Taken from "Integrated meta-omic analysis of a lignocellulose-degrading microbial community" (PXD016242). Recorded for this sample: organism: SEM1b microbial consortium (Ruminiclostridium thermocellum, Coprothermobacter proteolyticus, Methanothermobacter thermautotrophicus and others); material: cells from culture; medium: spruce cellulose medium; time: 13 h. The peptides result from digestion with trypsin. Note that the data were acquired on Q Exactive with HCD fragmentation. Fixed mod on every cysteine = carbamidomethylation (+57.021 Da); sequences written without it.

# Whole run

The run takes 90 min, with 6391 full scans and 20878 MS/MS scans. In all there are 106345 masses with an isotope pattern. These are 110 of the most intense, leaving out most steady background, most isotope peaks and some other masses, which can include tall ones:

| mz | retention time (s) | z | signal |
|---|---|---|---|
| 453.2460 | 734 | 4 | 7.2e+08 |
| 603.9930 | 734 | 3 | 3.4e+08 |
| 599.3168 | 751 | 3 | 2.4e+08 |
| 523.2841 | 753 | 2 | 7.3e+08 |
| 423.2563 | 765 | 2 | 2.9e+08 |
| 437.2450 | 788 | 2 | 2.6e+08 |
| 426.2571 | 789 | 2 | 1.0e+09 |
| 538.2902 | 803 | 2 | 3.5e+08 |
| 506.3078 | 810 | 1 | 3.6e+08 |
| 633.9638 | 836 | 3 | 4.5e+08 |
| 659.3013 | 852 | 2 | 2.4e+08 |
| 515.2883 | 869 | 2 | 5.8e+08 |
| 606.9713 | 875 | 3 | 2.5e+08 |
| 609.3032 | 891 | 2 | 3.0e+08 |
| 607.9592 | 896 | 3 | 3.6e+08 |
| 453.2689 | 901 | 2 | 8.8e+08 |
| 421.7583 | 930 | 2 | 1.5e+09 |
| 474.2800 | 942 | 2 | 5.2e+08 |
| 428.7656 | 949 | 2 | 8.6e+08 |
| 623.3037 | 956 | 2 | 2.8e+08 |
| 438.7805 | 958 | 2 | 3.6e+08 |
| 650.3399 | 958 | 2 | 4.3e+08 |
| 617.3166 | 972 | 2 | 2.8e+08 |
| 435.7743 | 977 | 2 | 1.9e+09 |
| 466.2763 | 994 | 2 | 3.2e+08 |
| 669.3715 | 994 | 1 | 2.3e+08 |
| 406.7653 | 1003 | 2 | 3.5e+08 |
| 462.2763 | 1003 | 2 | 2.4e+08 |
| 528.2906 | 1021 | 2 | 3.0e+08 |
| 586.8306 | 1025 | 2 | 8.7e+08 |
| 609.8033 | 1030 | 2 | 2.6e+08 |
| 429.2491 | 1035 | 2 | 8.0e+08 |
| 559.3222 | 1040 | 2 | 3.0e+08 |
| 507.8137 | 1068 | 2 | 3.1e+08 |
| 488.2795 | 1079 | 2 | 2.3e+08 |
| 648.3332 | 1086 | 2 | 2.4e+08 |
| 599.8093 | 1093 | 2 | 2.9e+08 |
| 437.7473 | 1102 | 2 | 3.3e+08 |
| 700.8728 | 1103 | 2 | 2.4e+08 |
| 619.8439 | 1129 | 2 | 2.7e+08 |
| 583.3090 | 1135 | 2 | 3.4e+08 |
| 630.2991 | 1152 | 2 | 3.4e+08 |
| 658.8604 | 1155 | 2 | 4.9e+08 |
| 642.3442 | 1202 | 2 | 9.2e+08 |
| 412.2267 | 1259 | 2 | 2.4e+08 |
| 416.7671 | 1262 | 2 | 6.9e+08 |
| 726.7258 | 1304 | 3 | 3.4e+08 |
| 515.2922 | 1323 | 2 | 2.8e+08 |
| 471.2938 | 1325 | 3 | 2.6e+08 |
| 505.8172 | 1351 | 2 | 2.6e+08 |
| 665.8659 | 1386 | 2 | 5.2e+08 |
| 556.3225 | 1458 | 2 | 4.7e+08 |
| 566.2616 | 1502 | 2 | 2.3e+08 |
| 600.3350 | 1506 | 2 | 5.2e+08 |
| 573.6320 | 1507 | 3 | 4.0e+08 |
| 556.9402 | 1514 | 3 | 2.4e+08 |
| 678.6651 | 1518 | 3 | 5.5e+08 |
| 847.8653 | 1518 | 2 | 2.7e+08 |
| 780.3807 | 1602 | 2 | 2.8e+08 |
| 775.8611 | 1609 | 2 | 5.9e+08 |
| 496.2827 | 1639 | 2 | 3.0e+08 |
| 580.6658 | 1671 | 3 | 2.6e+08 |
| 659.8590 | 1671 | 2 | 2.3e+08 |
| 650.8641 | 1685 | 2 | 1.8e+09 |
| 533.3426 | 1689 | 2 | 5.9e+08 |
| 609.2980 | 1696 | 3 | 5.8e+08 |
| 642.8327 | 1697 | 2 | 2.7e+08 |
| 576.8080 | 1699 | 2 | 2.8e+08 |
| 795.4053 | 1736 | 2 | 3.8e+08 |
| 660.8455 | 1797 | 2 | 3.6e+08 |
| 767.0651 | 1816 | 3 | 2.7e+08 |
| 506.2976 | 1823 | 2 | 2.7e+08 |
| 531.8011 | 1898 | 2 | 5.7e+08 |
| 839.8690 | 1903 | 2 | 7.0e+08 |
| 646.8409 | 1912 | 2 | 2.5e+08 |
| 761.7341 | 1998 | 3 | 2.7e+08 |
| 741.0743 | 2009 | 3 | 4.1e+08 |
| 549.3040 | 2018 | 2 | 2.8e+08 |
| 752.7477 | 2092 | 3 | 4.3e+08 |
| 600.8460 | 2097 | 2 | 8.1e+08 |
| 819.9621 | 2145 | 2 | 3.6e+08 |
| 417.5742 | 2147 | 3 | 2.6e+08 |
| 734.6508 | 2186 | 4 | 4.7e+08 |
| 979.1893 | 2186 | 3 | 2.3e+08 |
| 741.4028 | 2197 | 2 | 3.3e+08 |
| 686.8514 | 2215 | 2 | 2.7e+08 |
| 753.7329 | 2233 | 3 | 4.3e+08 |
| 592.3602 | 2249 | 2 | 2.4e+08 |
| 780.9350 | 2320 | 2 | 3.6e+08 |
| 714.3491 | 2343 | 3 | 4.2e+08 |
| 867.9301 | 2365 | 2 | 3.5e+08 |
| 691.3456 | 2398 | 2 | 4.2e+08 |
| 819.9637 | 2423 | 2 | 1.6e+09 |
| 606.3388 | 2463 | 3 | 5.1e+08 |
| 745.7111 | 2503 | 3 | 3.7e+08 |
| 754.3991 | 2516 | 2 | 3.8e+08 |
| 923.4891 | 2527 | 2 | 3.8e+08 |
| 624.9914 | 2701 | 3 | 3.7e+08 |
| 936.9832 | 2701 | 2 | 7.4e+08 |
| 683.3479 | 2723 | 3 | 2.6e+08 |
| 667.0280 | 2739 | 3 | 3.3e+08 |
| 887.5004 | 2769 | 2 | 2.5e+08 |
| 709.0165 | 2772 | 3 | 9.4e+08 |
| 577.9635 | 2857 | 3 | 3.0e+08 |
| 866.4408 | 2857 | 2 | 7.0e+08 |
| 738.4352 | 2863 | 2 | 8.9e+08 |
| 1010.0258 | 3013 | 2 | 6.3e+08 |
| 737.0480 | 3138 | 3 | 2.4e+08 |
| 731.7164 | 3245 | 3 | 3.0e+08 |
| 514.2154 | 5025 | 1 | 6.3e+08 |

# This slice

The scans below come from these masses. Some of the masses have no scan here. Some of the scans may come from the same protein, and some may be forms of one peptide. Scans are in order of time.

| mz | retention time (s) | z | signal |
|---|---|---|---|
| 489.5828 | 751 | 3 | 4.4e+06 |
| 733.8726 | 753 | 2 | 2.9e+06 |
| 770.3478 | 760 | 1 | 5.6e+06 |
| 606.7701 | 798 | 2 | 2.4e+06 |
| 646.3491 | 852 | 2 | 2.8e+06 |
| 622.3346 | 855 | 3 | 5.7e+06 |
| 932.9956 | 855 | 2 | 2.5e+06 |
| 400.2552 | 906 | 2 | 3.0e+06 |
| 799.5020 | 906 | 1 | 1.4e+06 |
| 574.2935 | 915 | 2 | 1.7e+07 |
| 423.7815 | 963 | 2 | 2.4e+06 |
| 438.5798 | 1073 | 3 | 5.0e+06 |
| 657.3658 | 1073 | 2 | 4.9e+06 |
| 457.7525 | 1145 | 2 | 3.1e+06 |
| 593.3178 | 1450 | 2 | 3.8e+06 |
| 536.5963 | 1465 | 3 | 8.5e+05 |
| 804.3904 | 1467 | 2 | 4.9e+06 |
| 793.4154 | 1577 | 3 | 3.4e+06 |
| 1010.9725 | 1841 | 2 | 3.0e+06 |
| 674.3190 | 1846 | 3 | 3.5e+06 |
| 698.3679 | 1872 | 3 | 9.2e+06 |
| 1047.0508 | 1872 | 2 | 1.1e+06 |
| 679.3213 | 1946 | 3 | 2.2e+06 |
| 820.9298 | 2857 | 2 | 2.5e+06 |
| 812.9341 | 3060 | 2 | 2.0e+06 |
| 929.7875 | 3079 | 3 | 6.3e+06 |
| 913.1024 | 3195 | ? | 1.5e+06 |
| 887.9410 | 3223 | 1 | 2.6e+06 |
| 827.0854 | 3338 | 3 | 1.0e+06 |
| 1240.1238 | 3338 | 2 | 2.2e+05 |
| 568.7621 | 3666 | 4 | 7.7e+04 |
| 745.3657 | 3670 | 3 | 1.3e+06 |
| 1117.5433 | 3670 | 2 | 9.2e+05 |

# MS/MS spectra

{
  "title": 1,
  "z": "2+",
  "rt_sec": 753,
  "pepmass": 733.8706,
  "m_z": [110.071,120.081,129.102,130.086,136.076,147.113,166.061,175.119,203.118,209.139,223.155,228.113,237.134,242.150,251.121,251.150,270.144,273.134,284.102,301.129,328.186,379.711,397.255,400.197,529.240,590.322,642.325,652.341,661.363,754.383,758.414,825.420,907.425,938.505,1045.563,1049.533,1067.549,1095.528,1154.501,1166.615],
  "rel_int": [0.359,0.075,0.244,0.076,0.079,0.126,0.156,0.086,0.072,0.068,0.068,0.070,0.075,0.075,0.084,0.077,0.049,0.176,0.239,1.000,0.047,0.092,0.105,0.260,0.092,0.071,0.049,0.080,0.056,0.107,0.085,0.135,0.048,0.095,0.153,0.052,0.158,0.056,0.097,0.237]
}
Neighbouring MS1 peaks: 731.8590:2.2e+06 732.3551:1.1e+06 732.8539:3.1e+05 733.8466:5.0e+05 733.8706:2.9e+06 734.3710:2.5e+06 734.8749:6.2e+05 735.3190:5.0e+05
Peptide: YHVELAGGQDHLK
ID confidence: very high
Identified fragments: 147.113 is y1, 397.255 is y3, 754.383 is y7, 825.420 is y8, 938.505 is y9, 1067.549 is y10, 1166.615 is y11, 652.341 is y12^2+, 301.129 is b2, 400.197 is b3, 529.240 is b4, 642.325 is b5, 129.102 is y1-H2O, 130.086 is y1-NH3, 1049.533 is y10-H2O, 273.134 is a2, 209.139 is internal-HV-CO, 223.155 is internal-HL-CO, 237.134 is internal-HV, 242.150 is internal-LAG, 251.150 is internal-HL, 110.071 is immonium H, 136.076 is immonium Y

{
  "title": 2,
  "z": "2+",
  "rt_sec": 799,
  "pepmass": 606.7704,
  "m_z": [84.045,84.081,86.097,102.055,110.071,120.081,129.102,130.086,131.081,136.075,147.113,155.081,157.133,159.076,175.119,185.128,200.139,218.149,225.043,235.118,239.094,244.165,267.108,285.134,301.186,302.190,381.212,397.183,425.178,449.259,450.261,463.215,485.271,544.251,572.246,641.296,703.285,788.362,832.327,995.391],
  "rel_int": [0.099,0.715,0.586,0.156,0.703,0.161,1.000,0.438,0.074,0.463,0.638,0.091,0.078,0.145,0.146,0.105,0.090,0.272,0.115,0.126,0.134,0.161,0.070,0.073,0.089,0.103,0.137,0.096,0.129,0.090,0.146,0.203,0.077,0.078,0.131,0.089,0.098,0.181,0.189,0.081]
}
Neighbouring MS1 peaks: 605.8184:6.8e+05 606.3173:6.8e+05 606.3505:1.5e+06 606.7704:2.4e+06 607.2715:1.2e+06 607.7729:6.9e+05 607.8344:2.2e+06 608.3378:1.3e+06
Peptide: TGEHFMEYAK
ID confidence: very high
Identified fragments: 147.113 is y1, 218.149 is y2, 381.212 is y3, 641.296 is y5, 788.362 is y6, 463.215 is y7^2+, 159.076 is b2, 425.178 is b4, 572.246 is b5, 703.285 is b6, 832.327 is b7, 995.391 is b8, 129.102 is y1-H2O, 130.086 is y1-NH3, 200.139 is y2-H2O, 131.081 is a2, 397.183 is a4, 544.251 is a5, 267.108 is internal-EH, 285.134 is internal-HF, 84.045 is immonium E-H2O, 84.081 is immonium K-NH3, 102.055 is immonium E, 110.071 is immonium H, 120.081 is immonium F, 136.075 is immonium Y

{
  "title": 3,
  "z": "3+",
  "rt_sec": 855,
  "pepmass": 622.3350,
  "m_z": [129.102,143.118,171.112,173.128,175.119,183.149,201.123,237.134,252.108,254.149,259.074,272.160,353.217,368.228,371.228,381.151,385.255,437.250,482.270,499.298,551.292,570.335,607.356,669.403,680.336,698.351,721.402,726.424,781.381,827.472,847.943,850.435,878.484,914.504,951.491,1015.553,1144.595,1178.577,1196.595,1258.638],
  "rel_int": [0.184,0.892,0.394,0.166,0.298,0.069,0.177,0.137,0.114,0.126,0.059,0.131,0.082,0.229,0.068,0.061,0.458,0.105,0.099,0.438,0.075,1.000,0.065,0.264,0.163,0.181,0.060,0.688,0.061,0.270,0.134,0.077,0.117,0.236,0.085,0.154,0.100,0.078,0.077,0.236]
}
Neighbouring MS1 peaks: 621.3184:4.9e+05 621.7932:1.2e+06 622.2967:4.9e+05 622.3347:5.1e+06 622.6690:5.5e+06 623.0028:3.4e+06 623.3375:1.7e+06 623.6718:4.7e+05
Peptide: AVTVVHNETSTGVANPIR
ID confidence: very high
Identified fragments: 175.119 is y1, 385.255 is y3, 499.298 is y4, 570.335 is y5, 669.403 is y6, 726.424 is y7, 827.472 is y8, 914.504 is y9, 1015.553 is y10, 1144.595 is y11, 1258.638 is y12, 698.351 is y13^2+, 847.943 is y16^2+, 171.112 is b2, 272.160 is b3, 371.228 is b4, 607.356 is b6, 721.402 is b7, 850.435 is b8, 951.491 is b9, 1196.595 is b12, 368.228 is y3-NH3, 482.270 is y4-NH3, 254.149 is b3-H2O, 353.217 is b4-H2O, 1178.577 is b12-H2O, 143.118 is a2, 173.128 is internal-VT-CO, 201.123 is internal-VT, 237.134 is internal-VH, 252.108 is internal-HN, 381.151 is internal-HNE, 437.250 is internal-TVVH

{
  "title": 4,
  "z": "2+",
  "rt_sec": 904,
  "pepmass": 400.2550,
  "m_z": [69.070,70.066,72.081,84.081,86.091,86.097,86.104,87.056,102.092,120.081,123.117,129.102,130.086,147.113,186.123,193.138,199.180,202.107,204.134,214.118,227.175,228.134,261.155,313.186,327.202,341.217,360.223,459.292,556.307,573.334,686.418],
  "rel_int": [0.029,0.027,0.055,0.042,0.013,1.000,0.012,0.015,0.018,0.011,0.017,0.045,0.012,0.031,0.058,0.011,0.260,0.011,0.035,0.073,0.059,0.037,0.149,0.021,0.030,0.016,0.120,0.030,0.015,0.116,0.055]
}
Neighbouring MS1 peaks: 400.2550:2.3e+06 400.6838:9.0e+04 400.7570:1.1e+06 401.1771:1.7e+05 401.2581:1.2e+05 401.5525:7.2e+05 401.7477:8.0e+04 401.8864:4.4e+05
Peptide: ILNVVGGK
ID confidence: very high
Identified fragments: 147.113 is y1, 204.134 is y2, 261.155 is y3, 360.223 is y4, 459.292 is y5, 573.334 is y6, 686.418 is y7, 227.175 is b2, 341.217 is b3, 129.102 is y1-H2O, 130.086 is y1-NH3, 186.123 is y2-H2O, 556.307 is y6-NH3, 199.180 is a2, 214.118 is internal-NV, 228.134 is internal-LN, 313.186 is internal-NVV, 327.202 is internal-LNV, 72.081 is immonium V, 84.081 is immonium K-NH3, 86.097 is immonium L/I, 87.056 is immonium N

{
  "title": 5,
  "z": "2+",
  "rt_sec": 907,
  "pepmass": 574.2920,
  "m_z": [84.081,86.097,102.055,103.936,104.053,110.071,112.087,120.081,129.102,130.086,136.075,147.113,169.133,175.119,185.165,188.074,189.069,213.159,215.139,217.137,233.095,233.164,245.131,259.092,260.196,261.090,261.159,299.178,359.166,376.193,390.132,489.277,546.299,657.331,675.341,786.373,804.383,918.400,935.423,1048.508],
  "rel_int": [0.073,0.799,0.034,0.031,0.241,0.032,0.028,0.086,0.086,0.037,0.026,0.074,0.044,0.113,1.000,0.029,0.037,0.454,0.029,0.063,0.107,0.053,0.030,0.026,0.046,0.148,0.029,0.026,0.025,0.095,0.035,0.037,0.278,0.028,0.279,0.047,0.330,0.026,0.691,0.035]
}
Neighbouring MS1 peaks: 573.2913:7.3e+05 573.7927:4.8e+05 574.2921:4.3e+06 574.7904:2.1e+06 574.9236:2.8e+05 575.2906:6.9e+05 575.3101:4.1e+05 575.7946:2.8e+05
Peptide: VIMEEGLSNR
ID confidence: very high
Identified fragments: 175.119 is y1, 376.193 is y3, 489.277 is y4, 546.299 is y5, 675.341 is y6, 804.383 is y7, 935.423 is y8, 1048.508 is y9, 213.159 is b2, 359.166 is y3-NH3, 657.331 is y6-H2O, 786.373 is y7-H2O, 918.400 is y8-NH3, 185.165 is a2, 217.137 is internal-IM-CO, 233.095 is internal-ME-CO, 245.131 is internal-IM, 259.092 is internal-EE, 261.090 is internal-ME, 390.132 is internal-MEE, 86.097 is immonium L/I, 102.055 is immonium E, 104.053 is immonium M, 112.087 is immonium R-NH3

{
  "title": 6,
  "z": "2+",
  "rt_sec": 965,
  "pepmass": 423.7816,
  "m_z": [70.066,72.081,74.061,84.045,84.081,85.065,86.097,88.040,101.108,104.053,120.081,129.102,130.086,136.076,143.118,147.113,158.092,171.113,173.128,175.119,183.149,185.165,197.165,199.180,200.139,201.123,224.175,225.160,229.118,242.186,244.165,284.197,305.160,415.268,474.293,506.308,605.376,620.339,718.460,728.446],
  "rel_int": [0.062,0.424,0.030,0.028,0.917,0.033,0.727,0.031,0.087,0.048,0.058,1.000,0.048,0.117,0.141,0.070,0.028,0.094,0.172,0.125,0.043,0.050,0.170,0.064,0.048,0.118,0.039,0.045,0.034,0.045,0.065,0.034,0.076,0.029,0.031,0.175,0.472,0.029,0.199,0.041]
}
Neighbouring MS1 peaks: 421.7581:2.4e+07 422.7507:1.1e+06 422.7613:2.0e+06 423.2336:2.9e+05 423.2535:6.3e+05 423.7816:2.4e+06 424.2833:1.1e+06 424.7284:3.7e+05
Peptide: KIVAIFR
ID confidence: very high
Identified fragments: 175.119 is y1, 506.308 is y4, 605.376 is y5, 718.460 is y6, 242.186 is b2, 158.092 is y1-NH3, 305.160 is y2-NH3, 224.175 is b2-H2O, 225.160 is b2-NH3, 101.108 is a1, 415.268 is precursor-NH3^2+, 143.118 is internal-VA-CO, 171.113 is internal-VA, 284.197 is internal-IVA, 72.081 is immonium V, 84.081 is immonium K-NH3, 86.097 is immonium L/I, 120.081 is immonium F

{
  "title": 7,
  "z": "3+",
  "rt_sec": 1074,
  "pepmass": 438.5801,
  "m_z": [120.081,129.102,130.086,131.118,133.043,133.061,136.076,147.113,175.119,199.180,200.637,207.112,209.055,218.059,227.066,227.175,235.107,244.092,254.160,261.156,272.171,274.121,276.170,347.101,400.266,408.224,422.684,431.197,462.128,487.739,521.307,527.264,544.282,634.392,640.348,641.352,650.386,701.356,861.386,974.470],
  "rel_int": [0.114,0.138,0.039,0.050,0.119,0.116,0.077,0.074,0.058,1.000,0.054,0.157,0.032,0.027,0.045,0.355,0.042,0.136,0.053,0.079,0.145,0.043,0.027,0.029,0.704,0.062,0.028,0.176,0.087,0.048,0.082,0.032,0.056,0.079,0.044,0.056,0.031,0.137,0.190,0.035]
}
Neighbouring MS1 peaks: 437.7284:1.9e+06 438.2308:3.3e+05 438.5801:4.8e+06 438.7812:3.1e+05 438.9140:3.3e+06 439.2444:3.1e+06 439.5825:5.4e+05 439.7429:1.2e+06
Peptide: LLLICGEDPRK
ID confidence: very high
Identified fragments: 147.113 is y1, 400.266 is y3, 200.637 is y3^2+, 701.356 is y6, 861.386 is y7, 431.197 is y7^2+, 974.470 is y8, 487.739 is y8^2+, 544.282 is y9^2+, 227.175 is b2, 129.102 is y1-H2O, 130.086 is y1-NH3, 422.684 is y7-NH3^2+, 199.180 is a2, 218.059 is internal-CG, 254.160 is internal-PR, 274.121 is internal-IC, 347.101 is internal-CGE, 462.128 is internal-CGED, 133.043 is immonium C(cam)

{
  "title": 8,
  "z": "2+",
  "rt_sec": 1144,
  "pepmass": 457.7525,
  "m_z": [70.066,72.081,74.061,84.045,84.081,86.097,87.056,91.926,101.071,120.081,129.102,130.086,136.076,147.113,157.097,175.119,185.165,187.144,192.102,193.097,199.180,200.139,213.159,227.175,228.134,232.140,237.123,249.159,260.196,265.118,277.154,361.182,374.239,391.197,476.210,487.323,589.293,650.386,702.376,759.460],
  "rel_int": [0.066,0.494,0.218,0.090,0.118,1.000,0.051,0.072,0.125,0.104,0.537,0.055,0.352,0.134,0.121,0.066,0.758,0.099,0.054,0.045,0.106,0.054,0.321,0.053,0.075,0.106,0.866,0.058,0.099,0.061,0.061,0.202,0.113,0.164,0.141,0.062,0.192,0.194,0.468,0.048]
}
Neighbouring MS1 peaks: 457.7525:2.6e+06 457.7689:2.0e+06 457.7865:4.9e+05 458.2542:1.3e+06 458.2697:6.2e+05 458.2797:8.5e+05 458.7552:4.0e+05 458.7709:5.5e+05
Peptide: TYYLNLK
ID confidence: very high
Identified fragments: 147.113 is y1, 260.196 is y2, 374.239 is y3, 487.323 is y4, 650.386 is y5, 265.118 is b2, 129.102 is y1-H2O, 130.086 is y1-NH3, 74.061 is a1, 237.123 is a2, 391.197 is internal-YLN, 84.081 is immonium K-NH3, 86.097 is immonium L/I, 87.056 is immonium N, 136.076 is immonium Y

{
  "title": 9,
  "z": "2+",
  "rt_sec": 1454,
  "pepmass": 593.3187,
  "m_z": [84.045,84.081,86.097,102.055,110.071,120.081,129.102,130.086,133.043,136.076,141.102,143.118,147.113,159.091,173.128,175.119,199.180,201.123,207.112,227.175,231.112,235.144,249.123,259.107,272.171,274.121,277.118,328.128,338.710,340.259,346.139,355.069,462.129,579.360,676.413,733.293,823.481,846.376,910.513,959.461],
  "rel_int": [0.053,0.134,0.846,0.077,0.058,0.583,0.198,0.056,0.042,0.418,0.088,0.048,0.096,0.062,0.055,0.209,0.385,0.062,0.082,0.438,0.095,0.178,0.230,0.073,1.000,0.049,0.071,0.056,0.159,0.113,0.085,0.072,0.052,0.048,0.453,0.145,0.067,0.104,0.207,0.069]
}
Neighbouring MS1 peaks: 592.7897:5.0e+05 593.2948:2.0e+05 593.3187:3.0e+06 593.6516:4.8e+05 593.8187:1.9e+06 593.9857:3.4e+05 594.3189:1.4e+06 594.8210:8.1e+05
Relative to scan 7, the neutral mass is about 128.10 Da lighter. The peaks in common include that scan's b2. Shifted by that mass: that scan's y3 to 272.171 (y2 here), y7 to 733.293 (y6 here), y8 to 846.376 (y7 here).
Peptide: LLLICGEDPR
ID confidence: very high
Identified fragments: 175.119 is y1, 272.171 is y2, 733.293 is y6, 846.376 is y7, 959.461 is y8, 227.175 is b2, 340.259 is b3, 199.180 is a2, 274.121 is internal-IC, 462.129 is internal-CGED, 84.045 is immonium E-H2O, 86.097 is immonium L/I, 102.055 is immonium E, 133.043 is immonium C(cam)

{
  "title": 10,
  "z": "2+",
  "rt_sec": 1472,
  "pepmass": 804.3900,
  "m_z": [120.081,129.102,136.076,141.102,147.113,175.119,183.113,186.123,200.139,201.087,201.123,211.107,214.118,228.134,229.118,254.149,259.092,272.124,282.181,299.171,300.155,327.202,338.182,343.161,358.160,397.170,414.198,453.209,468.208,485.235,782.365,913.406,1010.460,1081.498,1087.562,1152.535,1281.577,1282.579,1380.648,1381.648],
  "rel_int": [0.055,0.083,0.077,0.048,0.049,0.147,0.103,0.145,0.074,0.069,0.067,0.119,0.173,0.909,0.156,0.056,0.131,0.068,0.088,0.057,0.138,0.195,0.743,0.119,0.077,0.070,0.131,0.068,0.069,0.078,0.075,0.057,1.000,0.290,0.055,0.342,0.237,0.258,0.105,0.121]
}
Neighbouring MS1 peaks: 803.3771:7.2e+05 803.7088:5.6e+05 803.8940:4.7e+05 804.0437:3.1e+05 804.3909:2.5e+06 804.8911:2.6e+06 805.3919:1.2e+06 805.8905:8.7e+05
Peptide: INVEAAPMTVEDYR
ID confidence: very high
Identified fragments: 175.119 is y1, 338.182 is y2, 453.209 is y3, 782.365 is y6, 913.406 is y7, 1010.460 is y8, 1081.498 is y9, 1152.535 is y10, 1281.577 is y11, 1380.648 is y12, 228.134 is b2, 327.202 is b3, 211.107 is b2-NH3, 200.139 is a2, 183.113 is internal-TV-H2O, 186.123 is internal-NV-CO, 201.087 is internal-EA, 201.123 is internal-TV, 214.118 is internal-NV, 229.118 is internal-VE, 272.124 is internal-EAA, 300.155 is internal-VEA, 343.161 is internal-NVE, 414.198 is internal-NVEA, 136.076 is immonium Y, 1282.579 is y11 iso1, 1381.648 is y12 iso1

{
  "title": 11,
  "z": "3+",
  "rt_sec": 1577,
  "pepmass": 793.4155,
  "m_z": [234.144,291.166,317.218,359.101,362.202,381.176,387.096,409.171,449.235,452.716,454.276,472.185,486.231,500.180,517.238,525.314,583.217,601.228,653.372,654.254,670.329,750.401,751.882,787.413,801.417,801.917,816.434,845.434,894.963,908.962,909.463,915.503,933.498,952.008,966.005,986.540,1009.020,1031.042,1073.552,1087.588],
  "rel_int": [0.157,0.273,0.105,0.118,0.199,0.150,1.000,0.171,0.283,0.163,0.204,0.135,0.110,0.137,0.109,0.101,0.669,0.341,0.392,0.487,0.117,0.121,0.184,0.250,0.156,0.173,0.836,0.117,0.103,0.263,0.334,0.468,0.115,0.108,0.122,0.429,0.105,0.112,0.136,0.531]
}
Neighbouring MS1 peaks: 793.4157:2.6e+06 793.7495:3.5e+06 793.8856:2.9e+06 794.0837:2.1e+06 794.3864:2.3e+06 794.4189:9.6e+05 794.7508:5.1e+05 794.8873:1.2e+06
Peptide: ERAEFRDELLSVGVSQISAGSK
ID confidence: very high
Identified fragments: 234.144 is y2, 291.166 is y3, 362.202 is y4, 449.235 is y5, 933.498 is y10, 750.401 is y21^3+, 486.231 is b4, 452.716 is b7^2+, 517.238 is b8^2+, 751.882 is b13^2+, 801.417 is b14^2+, 908.962 is b16^2+, 1009.020 is b18^2+, 787.413 is precursor-H2O^3+, 801.917 is b14^2+ iso1, 909.463 is b16^2+ iso1

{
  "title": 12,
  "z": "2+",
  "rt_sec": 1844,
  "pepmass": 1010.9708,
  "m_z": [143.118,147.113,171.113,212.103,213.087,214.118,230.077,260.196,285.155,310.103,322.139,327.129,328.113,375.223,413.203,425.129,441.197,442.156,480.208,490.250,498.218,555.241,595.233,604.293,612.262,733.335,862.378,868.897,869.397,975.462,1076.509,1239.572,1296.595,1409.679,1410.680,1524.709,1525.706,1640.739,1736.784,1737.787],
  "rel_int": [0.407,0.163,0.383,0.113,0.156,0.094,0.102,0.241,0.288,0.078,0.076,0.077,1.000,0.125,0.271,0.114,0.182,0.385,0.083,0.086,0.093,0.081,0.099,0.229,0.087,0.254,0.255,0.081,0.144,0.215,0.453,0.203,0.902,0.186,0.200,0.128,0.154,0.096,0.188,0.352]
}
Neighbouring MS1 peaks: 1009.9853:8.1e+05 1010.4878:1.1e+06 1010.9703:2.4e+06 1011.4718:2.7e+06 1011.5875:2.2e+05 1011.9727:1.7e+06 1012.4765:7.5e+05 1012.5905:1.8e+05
Peptide: AVNPDDIGYTLEENDDIK
ID confidence: very high
Identified fragments: 147.113 is y1, 260.196 is y2, 375.223 is y3, 490.250 is y4, 604.293 is y5, 733.335 is y6, 862.378 is y7, 975.462 is y8, 1076.509 is y9, 1239.572 is y10, 1296.595 is y11, 1409.679 is y12, 1524.709 is y13, 1736.784 is y15, 868.897 is y15^2+, 171.113 is b2, 285.155 is b3, 612.262 is b6, 480.208 is b5-NH3, 595.233 is b6-NH3, 143.118 is a2, 212.103 is internal-NP, 213.087 is internal-PD, 214.118 is internal-VN, 230.077 is internal-ND, 322.139 is internal-GYT, 327.129 is internal-NPD, 328.113 is internal-PDD, 441.197 is internal-PDDI, 442.156 is internal-NPDD, 498.218 is internal-PDDIG, 869.397 is y15^2+ iso1, 1410.680 is y12 iso1, 1525.706 is y13 iso1, 1737.787 is y15 iso1

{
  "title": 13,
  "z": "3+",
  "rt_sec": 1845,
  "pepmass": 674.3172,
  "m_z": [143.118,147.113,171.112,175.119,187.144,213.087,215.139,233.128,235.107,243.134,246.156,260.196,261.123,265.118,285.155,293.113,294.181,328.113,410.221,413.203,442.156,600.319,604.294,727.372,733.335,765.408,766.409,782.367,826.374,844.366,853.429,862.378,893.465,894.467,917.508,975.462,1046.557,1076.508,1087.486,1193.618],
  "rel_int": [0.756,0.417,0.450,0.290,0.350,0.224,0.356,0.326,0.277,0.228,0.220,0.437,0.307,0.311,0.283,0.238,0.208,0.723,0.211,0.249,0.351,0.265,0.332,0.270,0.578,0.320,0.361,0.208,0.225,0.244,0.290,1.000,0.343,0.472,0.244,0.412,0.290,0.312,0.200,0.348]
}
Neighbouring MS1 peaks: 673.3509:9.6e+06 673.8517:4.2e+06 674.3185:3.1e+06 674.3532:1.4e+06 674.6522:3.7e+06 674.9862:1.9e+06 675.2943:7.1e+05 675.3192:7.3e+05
Same neutral mass as scan 12, at another charge and at about the same time. The peaks in common include that scan's b3, y1, y2, y5, y6, y7, y8 and y9.
Peptide: AVNPDDIGYTLEENDDIK
ID confidence: very high
Identified fragments: 147.113 is y1, 260.196 is y2, 604.294 is y5, 733.335 is y6, 862.378 is y7, 975.462 is y8, 1076.508 is y9, 171.112 is b2, 285.155 is b3, 782.367 is b8, 844.366 is y7-H2O, 143.118 is a2, 328.113 is internal-PDD, 442.156 is internal-NPDD

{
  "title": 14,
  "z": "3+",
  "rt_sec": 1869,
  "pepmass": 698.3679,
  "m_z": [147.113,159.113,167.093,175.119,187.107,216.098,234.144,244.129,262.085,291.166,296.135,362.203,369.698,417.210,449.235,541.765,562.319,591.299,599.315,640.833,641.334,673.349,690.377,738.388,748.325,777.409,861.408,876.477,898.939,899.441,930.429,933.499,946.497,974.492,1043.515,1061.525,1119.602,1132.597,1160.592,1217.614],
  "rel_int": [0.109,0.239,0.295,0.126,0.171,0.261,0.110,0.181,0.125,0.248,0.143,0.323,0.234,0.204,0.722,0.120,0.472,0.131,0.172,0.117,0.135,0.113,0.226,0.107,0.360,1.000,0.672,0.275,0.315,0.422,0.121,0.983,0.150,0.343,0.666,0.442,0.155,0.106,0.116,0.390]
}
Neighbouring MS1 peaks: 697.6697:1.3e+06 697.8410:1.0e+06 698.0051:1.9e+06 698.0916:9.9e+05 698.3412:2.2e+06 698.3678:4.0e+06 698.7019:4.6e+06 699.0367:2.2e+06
Compared with scan 11, this peptide measures about 285.14 Da lighter. Shared peaks include that scan's y2, y3, y4, y5 and y10.
Peptide: AEFRDELLSVGVSQISAGSK
ID confidence: very high
Identified fragments: 147.113 is y1, 234.144 is y2, 291.166 is y3, 362.203 is y4, 449.235 is y5, 562.319 is y6, 690.377 is y7, 777.409 is y8, 876.477 is y9, 933.499 is y10, 1119.602 is y12, 748.325 is b6, 861.408 is b7, 974.492 is b8, 1061.525 is b9, 1160.592 is b10, 1217.614 is b11, 673.349 is y7-NH3, 1043.515 is b9-H2O, 946.497 is a8, 1132.597 is a10, 159.113 is internal-SV-CO, 187.107 is internal-SV, 216.098 is internal-SQ, 244.129 is internal-SVG

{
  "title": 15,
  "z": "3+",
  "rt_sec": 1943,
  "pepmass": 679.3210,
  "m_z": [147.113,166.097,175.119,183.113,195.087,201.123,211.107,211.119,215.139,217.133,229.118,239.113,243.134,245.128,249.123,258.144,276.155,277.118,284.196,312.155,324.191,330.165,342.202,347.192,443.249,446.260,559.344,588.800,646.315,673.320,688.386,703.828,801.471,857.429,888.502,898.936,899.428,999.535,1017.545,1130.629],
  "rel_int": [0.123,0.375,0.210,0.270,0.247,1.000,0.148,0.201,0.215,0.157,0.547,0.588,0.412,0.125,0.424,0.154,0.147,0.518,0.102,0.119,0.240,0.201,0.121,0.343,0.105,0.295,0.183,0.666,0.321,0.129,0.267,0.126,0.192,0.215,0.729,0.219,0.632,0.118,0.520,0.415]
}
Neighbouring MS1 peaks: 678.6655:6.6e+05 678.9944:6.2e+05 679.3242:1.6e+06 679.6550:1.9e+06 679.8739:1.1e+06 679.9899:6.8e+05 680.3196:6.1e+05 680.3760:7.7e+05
Peptide: FEVLGLLM[Oxidation]HCMHFEEK
ID confidence: very low
Other candidates: FEVLGLLMHCM[Oxidation]HFEEK (very low)
Identified fragments for the first candidate: 147.113 is y1, 276.155 is y2, 277.118 is b2, 258.144 is y2-H2O, 249.123 is a2, 673.320 is precursor-H2O^3+
Apparently also in the isolation window: EVLESLEIVAEK (2+, m/z 679.87): 229.118 is b2, 342.202 is b3, 347.192 is y3, 446.260 is y4, 559.344 is y5, 688.386 is y6, 801.471 is y7, 888.502 is y8, 1017.545 is y9, 1130.629 is y10

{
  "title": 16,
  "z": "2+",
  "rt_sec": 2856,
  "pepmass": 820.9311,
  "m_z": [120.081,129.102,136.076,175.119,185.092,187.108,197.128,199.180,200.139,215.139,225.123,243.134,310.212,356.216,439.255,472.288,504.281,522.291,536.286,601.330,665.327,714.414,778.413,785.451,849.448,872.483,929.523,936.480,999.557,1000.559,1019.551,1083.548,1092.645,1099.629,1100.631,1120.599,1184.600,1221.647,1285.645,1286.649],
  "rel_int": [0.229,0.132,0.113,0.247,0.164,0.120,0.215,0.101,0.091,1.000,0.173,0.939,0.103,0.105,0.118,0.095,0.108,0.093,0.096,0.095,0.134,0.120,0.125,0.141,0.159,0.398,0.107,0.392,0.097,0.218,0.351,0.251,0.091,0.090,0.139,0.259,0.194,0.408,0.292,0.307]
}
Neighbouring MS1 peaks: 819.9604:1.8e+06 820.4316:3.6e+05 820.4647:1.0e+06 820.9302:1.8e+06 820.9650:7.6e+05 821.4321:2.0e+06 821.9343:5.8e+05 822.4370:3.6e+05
Peptide: ELITTFSALEM[Oxidation]TLR
ID confidence: very high
Identified fragments: 175.119 is y1, 536.286 is y4, 665.327 is y5, 778.413 is y6, 849.448 is y7, 936.480 is y8, 1083.548 is y9, 1184.600 is y10, 1285.645 is y11, 243.134 is b2, 356.216 is b3, 472.288 is y4-CH4SO, 601.330 is y5-CH4SO, 714.414 is y6-CH4SO, 785.451 is y7-CH4SO, 872.483 is y8-CH4SO, 1019.551 is y9-CH4SO, 1120.599 is y10-CH4SO, 1221.647 is y11-CH4SO, 225.123 is b2-H2O, 439.255 is b4-H2O, 215.139 is a2, 120.081 is immonium F, 1286.649 is y11 iso1

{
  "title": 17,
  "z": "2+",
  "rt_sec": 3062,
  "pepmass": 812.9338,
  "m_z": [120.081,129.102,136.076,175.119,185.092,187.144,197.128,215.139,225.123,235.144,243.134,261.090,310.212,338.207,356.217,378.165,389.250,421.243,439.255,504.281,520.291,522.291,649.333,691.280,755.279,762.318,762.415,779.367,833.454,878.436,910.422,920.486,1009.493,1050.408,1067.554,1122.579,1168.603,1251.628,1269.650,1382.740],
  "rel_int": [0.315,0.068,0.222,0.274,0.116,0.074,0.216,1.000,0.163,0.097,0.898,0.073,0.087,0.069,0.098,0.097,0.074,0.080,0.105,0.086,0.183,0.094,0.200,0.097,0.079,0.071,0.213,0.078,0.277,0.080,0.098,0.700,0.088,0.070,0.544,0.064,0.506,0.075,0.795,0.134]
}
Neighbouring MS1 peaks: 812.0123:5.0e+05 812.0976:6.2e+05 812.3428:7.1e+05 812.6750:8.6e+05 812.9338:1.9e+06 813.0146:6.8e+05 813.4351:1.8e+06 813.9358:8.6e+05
Relative to scan 16, this peptide measures about 15.99 Da lighter. Recurring here: that scan's b2, b3 and y1. Moved by the same mass: scan 16's y4 to 520.291, y5 to 649.333, y6 to 762.415, y7 to 833.454, y8 to 920.486.
Peptide: ELITTFSALEMTLR
ID confidence: very high
Identified fragments: 175.119 is y1, 389.250 is y3, 520.291 is y4, 649.333 is y5, 762.415 is y6, 833.454 is y7, 920.486 is y8, 1067.554 is y9, 1168.603 is y10, 1269.650 is y11, 1382.740 is y12, 243.134 is b2, 356.217 is b3, 1251.628 is y11-H2O, 225.123 is b2-H2O, 338.207 is b3-H2O, 439.255 is b4-H2O, 215.139 is a2, 261.090 is internal-EM, 120.081 is immonium F

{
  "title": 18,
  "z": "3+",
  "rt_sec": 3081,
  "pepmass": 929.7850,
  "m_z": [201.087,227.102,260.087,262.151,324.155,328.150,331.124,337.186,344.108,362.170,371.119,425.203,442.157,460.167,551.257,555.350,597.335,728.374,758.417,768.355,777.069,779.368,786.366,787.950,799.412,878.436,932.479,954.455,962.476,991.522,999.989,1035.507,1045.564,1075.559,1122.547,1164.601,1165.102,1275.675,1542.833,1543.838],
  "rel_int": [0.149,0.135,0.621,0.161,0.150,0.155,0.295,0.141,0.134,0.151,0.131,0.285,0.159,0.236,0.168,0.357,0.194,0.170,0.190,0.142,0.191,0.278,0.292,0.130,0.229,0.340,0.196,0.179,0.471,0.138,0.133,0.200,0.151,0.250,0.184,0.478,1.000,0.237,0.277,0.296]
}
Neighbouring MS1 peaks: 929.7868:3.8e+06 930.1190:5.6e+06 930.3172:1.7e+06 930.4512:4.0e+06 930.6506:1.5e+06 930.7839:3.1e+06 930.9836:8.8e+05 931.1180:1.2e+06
Peptide: SGDAEPPETPYTPAVSLIYAMHEALK
ID confidence: high
Identified fragments: 597.335 is y5, 728.374 is y6, 799.412 is y7, 962.476 is y8, 1075.559 is y9, 1275.675 is y11, 1542.833 is y14, 1164.601 is y21^2+, 260.087 is b3, 331.124 is b4, 460.167 is b5, 442.157 is b5-H2O, 324.155 is internal-EPP, 328.150 is internal-PET, 362.170 is internal-TPY, 425.203 is internal-PPET, 1165.102 is y21^2+ iso1, 1543.838 is y14 iso1

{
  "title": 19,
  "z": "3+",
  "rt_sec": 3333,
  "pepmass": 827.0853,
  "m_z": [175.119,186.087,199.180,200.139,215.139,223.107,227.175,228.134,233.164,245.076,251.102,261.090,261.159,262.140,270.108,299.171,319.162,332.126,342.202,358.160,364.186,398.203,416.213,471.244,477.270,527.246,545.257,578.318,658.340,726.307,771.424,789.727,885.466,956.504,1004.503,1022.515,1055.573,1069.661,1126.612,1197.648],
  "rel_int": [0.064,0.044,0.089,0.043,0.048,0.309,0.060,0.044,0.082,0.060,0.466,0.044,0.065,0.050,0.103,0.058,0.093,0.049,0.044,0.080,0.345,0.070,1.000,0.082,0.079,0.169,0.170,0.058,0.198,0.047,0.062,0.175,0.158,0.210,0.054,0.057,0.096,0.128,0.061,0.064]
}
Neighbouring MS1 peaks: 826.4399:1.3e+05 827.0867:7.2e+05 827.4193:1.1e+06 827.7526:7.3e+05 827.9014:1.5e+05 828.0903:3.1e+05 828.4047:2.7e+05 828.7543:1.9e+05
Peptide: SYLLTGSGTAAMEAAVANIIEPGDK
ID confidence: very high
Identified fragments: 262.140 is y2, 319.162 is y3, 416.213 is y4, 545.257 is y5, 658.340 is y6, 771.424 is y7, 885.466 is y8, 956.504 is y9, 1055.573 is y10, 1126.612 is y11, 1197.648 is y12, 251.102 is b2, 364.186 is b3, 477.270 is b4, 578.318 is b5, 1022.515 is b11, 398.203 is y4-H2O, 527.246 is y5-H2O, 1004.503 is b11-H2O, 223.107 is a2, 186.087 is internal-AN, 199.180 is internal-LL-CO, 200.139 is internal-NI-CO, 215.139 is internal-LT, 227.175 is internal-LL, 228.134 is internal-NI, 261.090 is internal-ME, 270.108 is internal-PGD, 299.171 is internal-ANI, 332.126 is internal-AME

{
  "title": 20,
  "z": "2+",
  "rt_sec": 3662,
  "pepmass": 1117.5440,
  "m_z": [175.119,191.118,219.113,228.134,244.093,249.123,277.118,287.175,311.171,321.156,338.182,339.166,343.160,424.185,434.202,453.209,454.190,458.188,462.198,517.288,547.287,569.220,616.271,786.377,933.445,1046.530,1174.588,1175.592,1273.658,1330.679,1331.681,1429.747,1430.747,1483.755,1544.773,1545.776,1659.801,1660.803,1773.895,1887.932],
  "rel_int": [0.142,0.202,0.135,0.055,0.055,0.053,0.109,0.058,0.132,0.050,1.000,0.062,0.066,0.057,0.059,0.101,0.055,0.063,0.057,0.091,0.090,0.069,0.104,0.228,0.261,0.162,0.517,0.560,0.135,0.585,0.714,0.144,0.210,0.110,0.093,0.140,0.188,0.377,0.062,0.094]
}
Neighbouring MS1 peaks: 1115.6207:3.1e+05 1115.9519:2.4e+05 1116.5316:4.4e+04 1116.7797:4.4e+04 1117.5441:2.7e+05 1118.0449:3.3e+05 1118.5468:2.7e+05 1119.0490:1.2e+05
Peptide: AFEGGIDDVGVGALFGLYDYR
ID confidence: very high
Identified fragments: 175.119 is y1, 338.182 is y2, 453.209 is y3, 616.271 is y4, 786.377 is y6, 933.445 is y7, 1046.530 is y8, 1174.588 is y10, 1273.658 is y11, 1330.679 is y12, 1429.747 is y13, 1544.773 is y14, 1659.801 is y15, 219.113 is b2, 462.198 is b5, 321.156 is y2-NH3, 191.118 is a2, 434.202 is a5, 228.134 is internal-GGI, 244.093 is internal-EGG, 249.123 is internal-FE-CO, 277.118 is internal-FE, 343.160 is internal-GGID, 1175.592 is y10 iso1, 1331.681 is y12 iso1, 1430.747 is y13 iso1, 1545.776 is y14 iso1

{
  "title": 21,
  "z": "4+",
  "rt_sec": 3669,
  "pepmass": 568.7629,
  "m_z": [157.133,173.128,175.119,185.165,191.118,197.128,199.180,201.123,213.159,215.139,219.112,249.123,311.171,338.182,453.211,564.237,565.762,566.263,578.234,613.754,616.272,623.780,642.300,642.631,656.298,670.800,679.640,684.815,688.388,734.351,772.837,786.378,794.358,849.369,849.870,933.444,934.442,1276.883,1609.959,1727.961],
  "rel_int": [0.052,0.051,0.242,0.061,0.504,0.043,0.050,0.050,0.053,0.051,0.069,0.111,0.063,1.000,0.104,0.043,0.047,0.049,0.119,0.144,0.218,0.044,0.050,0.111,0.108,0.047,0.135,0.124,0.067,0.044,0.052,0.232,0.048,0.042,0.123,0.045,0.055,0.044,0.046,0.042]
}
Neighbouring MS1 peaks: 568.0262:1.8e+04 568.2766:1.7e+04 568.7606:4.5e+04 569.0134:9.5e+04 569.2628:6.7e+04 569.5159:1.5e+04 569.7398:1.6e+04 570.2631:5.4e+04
Peptide: unassigned

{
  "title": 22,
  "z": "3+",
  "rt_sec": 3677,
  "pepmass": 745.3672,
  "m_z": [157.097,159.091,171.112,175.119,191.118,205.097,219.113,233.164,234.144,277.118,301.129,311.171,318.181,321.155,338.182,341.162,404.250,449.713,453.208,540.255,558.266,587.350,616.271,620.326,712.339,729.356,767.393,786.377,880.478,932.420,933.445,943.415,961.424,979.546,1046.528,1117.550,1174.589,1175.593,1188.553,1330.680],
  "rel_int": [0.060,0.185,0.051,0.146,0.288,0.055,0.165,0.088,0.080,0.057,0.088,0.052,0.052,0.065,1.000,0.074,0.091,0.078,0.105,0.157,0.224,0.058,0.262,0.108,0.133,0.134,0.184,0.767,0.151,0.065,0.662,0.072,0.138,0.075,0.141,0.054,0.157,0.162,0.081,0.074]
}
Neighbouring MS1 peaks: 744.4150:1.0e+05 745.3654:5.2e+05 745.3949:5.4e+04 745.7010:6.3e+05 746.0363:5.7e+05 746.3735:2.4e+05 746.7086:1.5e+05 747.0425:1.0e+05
The same neutral mass as scan 20, in a different charge state and at about the same time. The peaks in common include scan 20's y2, y3, y4, y6, y7, y8, y10 and y12.
Peptide: AFEGGIDDVGVGALFGLYDYR
ID confidence: very high
Identified fragments: 175.119 is y1, 338.182 is y2, 453.208 is y3, 616.271 is y4, 729.356 is y5, 786.377 is y6, 933.445 is y7, 1046.528 is y8, 1174.589 is y10, 1330.680 is y12, 219.113 is b2, 961.424 is b10, 1188.553 is b13, 321.155 is y2-NH3, 943.415 is b10-H2O, 191.118 is a2, 157.097 is internal-VG, 171.112 is internal-GI, 205.097 is internal-FG, 277.118 is internal-FE, 318.181 is internal-LFG, 1175.593 is y10 iso1
Apparently also in the isolation window: HYASVPGWASAEVIFSEGLSK (3+, m/z 745.71): 234.144 is y2, 301.129 is b2, 404.250 is y4, 558.266 is b5, 620.326 is y6, 712.339 is b7, 767.393 is y7, 880.478 is y8, 979.546 is y9

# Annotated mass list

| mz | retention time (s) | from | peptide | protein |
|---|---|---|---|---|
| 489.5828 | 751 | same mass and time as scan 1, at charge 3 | YHVELAGGQDHLK | Alanine--glyoxylate aminotransferase family protein (A0A7J4MWL7) |
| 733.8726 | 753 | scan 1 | YHVELAGGQDHLK | Alanine--glyoxylate aminotransferase family protein (A0A7J4MWL7) |
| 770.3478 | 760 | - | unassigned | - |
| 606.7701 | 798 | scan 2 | TGEHFMEYAK | Biotin and thiamin synthesis associated (A3DD60) |
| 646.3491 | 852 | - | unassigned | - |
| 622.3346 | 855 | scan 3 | AVTVVHNETSTGVANPIR | Alanine--glyoxylate aminotransferase family protein (A0A7J4MWL7) |
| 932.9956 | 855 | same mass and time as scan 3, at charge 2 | AVTVVHNETSTGVANPIR | Alanine--glyoxylate aminotransferase family protein (A0A7J4MWL7) |
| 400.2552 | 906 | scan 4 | ILNVVGGK | Alanine--glyoxylate aminotransferase family protein (A0A7J4MWL7) |
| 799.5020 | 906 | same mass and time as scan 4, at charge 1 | ILNVVGGK | Alanine--glyoxylate aminotransferase family protein (A0A7J4MWL7) |
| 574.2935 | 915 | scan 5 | VIMEEGLSNR | Alanine--glyoxylate aminotransferase family protein (A0A7J4MWL7) |
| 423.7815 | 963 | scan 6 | KIVAIFR | Biotin and thiamin synthesis associated (A3DD60) |
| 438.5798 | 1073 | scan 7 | LLLICGEDPRK | Biotin and thiamin synthesis associated (A3DD60) |
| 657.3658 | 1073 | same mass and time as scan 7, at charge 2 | LLLICGEDPRK | Biotin and thiamin synthesis associated (A3DD60) |
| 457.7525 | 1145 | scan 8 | TYYLNLK | Alanine--glyoxylate aminotransferase family protein (A0A7J4MWL7) |
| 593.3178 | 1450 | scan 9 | LLLICGEDPR | Biotin and thiamin synthesis associated (A3DD60) |
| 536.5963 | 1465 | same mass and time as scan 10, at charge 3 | INVEAAPMTVEDYR | Biotin and thiamin synthesis associated (A3DD60) |
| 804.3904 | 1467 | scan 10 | INVEAAPMTVEDYR | Biotin and thiamin synthesis associated (A3DD60) |
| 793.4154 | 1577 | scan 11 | ERAEFRDELLSVGVSQISAGSK | Biotin and thiamin synthesis associated (A3DD60) |
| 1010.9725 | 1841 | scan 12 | AVNPDDIGYTLEENDDIK | Alanine--glyoxylate aminotransferase family protein (A0A7J4MWL7) |
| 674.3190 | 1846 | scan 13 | AVNPDDIGYTLEENDDIK | Alanine--glyoxylate aminotransferase family protein (A0A7J4MWL7) |
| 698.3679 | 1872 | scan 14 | AEFRDELLSVGVSQISAGSK | Biotin and thiamin synthesis associated (A3DD60) |
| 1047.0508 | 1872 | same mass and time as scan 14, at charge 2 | AEFRDELLSVGVSQISAGSK | Biotin and thiamin synthesis associated (A3DD60) |
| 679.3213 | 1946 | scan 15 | FEVLGLLM[Oxidation]HCMHFEEK (only a guess) | Biotin and thiamin synthesis associated (A3DD60), if the peptide is right |
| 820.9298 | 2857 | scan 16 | ELITTFSALEM[Oxidation]TLR | Alanine--glyoxylate aminotransferase family protein (A0A7J4MWL7) |
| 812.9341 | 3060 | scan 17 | ELITTFSALEMTLR | Alanine--glyoxylate aminotransferase family protein (A0A7J4MWL7) |
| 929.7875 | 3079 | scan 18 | SGDAEPPETPYTPAVSLIYAMHEALK | Alanine--glyoxylate aminotransferase family protein (A0A7J4MWL7) |
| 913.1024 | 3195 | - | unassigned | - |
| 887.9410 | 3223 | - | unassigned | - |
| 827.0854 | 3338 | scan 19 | SYLLTGSGTAAMEAAVANIIEPGDK | Alanine--glyoxylate aminotransferase family protein (A0A7J4MWL7) |
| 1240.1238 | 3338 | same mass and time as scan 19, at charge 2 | SYLLTGSGTAAMEAAVANIIEPGDK | Alanine--glyoxylate aminotransferase family protein (A0A7J4MWL7) |
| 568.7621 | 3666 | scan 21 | unassigned | - |
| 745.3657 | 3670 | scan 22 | AFEGGIDDVGVGALFGLYDYR | Biotin and thiamin synthesis associated (A3DD60) |
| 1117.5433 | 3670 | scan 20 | AFEGGIDDVGVGALFGLYDYR | Biotin and thiamin synthesis associated (A3DD60) |

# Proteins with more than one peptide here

- Scans 1, 3, 4, 5, 8, 12, 13, 16, 17, 18 and 19: 9 peptides of Alanine--glyoxylate aminotransferase family protein (HA285_06105, A0A7J4MWL7, Methanothermobacter thermautotrophicus). These scans cover residues 55-87, 113-148, 219-225, 230-265, 320-332 and 348-361 of its 385 residues.
- Scans 2, 6, 7, 9, 10, 11, 14, 20 and 22: 8 peptides of Biotin and thiamin synthesis associated (Cthe_0654, A3DD60, Acetivibrio thermocellus). These scans cover residues 130-140, 162-175, 219-239, 290-296, 310-331 and 381-390 of its 458 residues. Scan 15 may belong here too.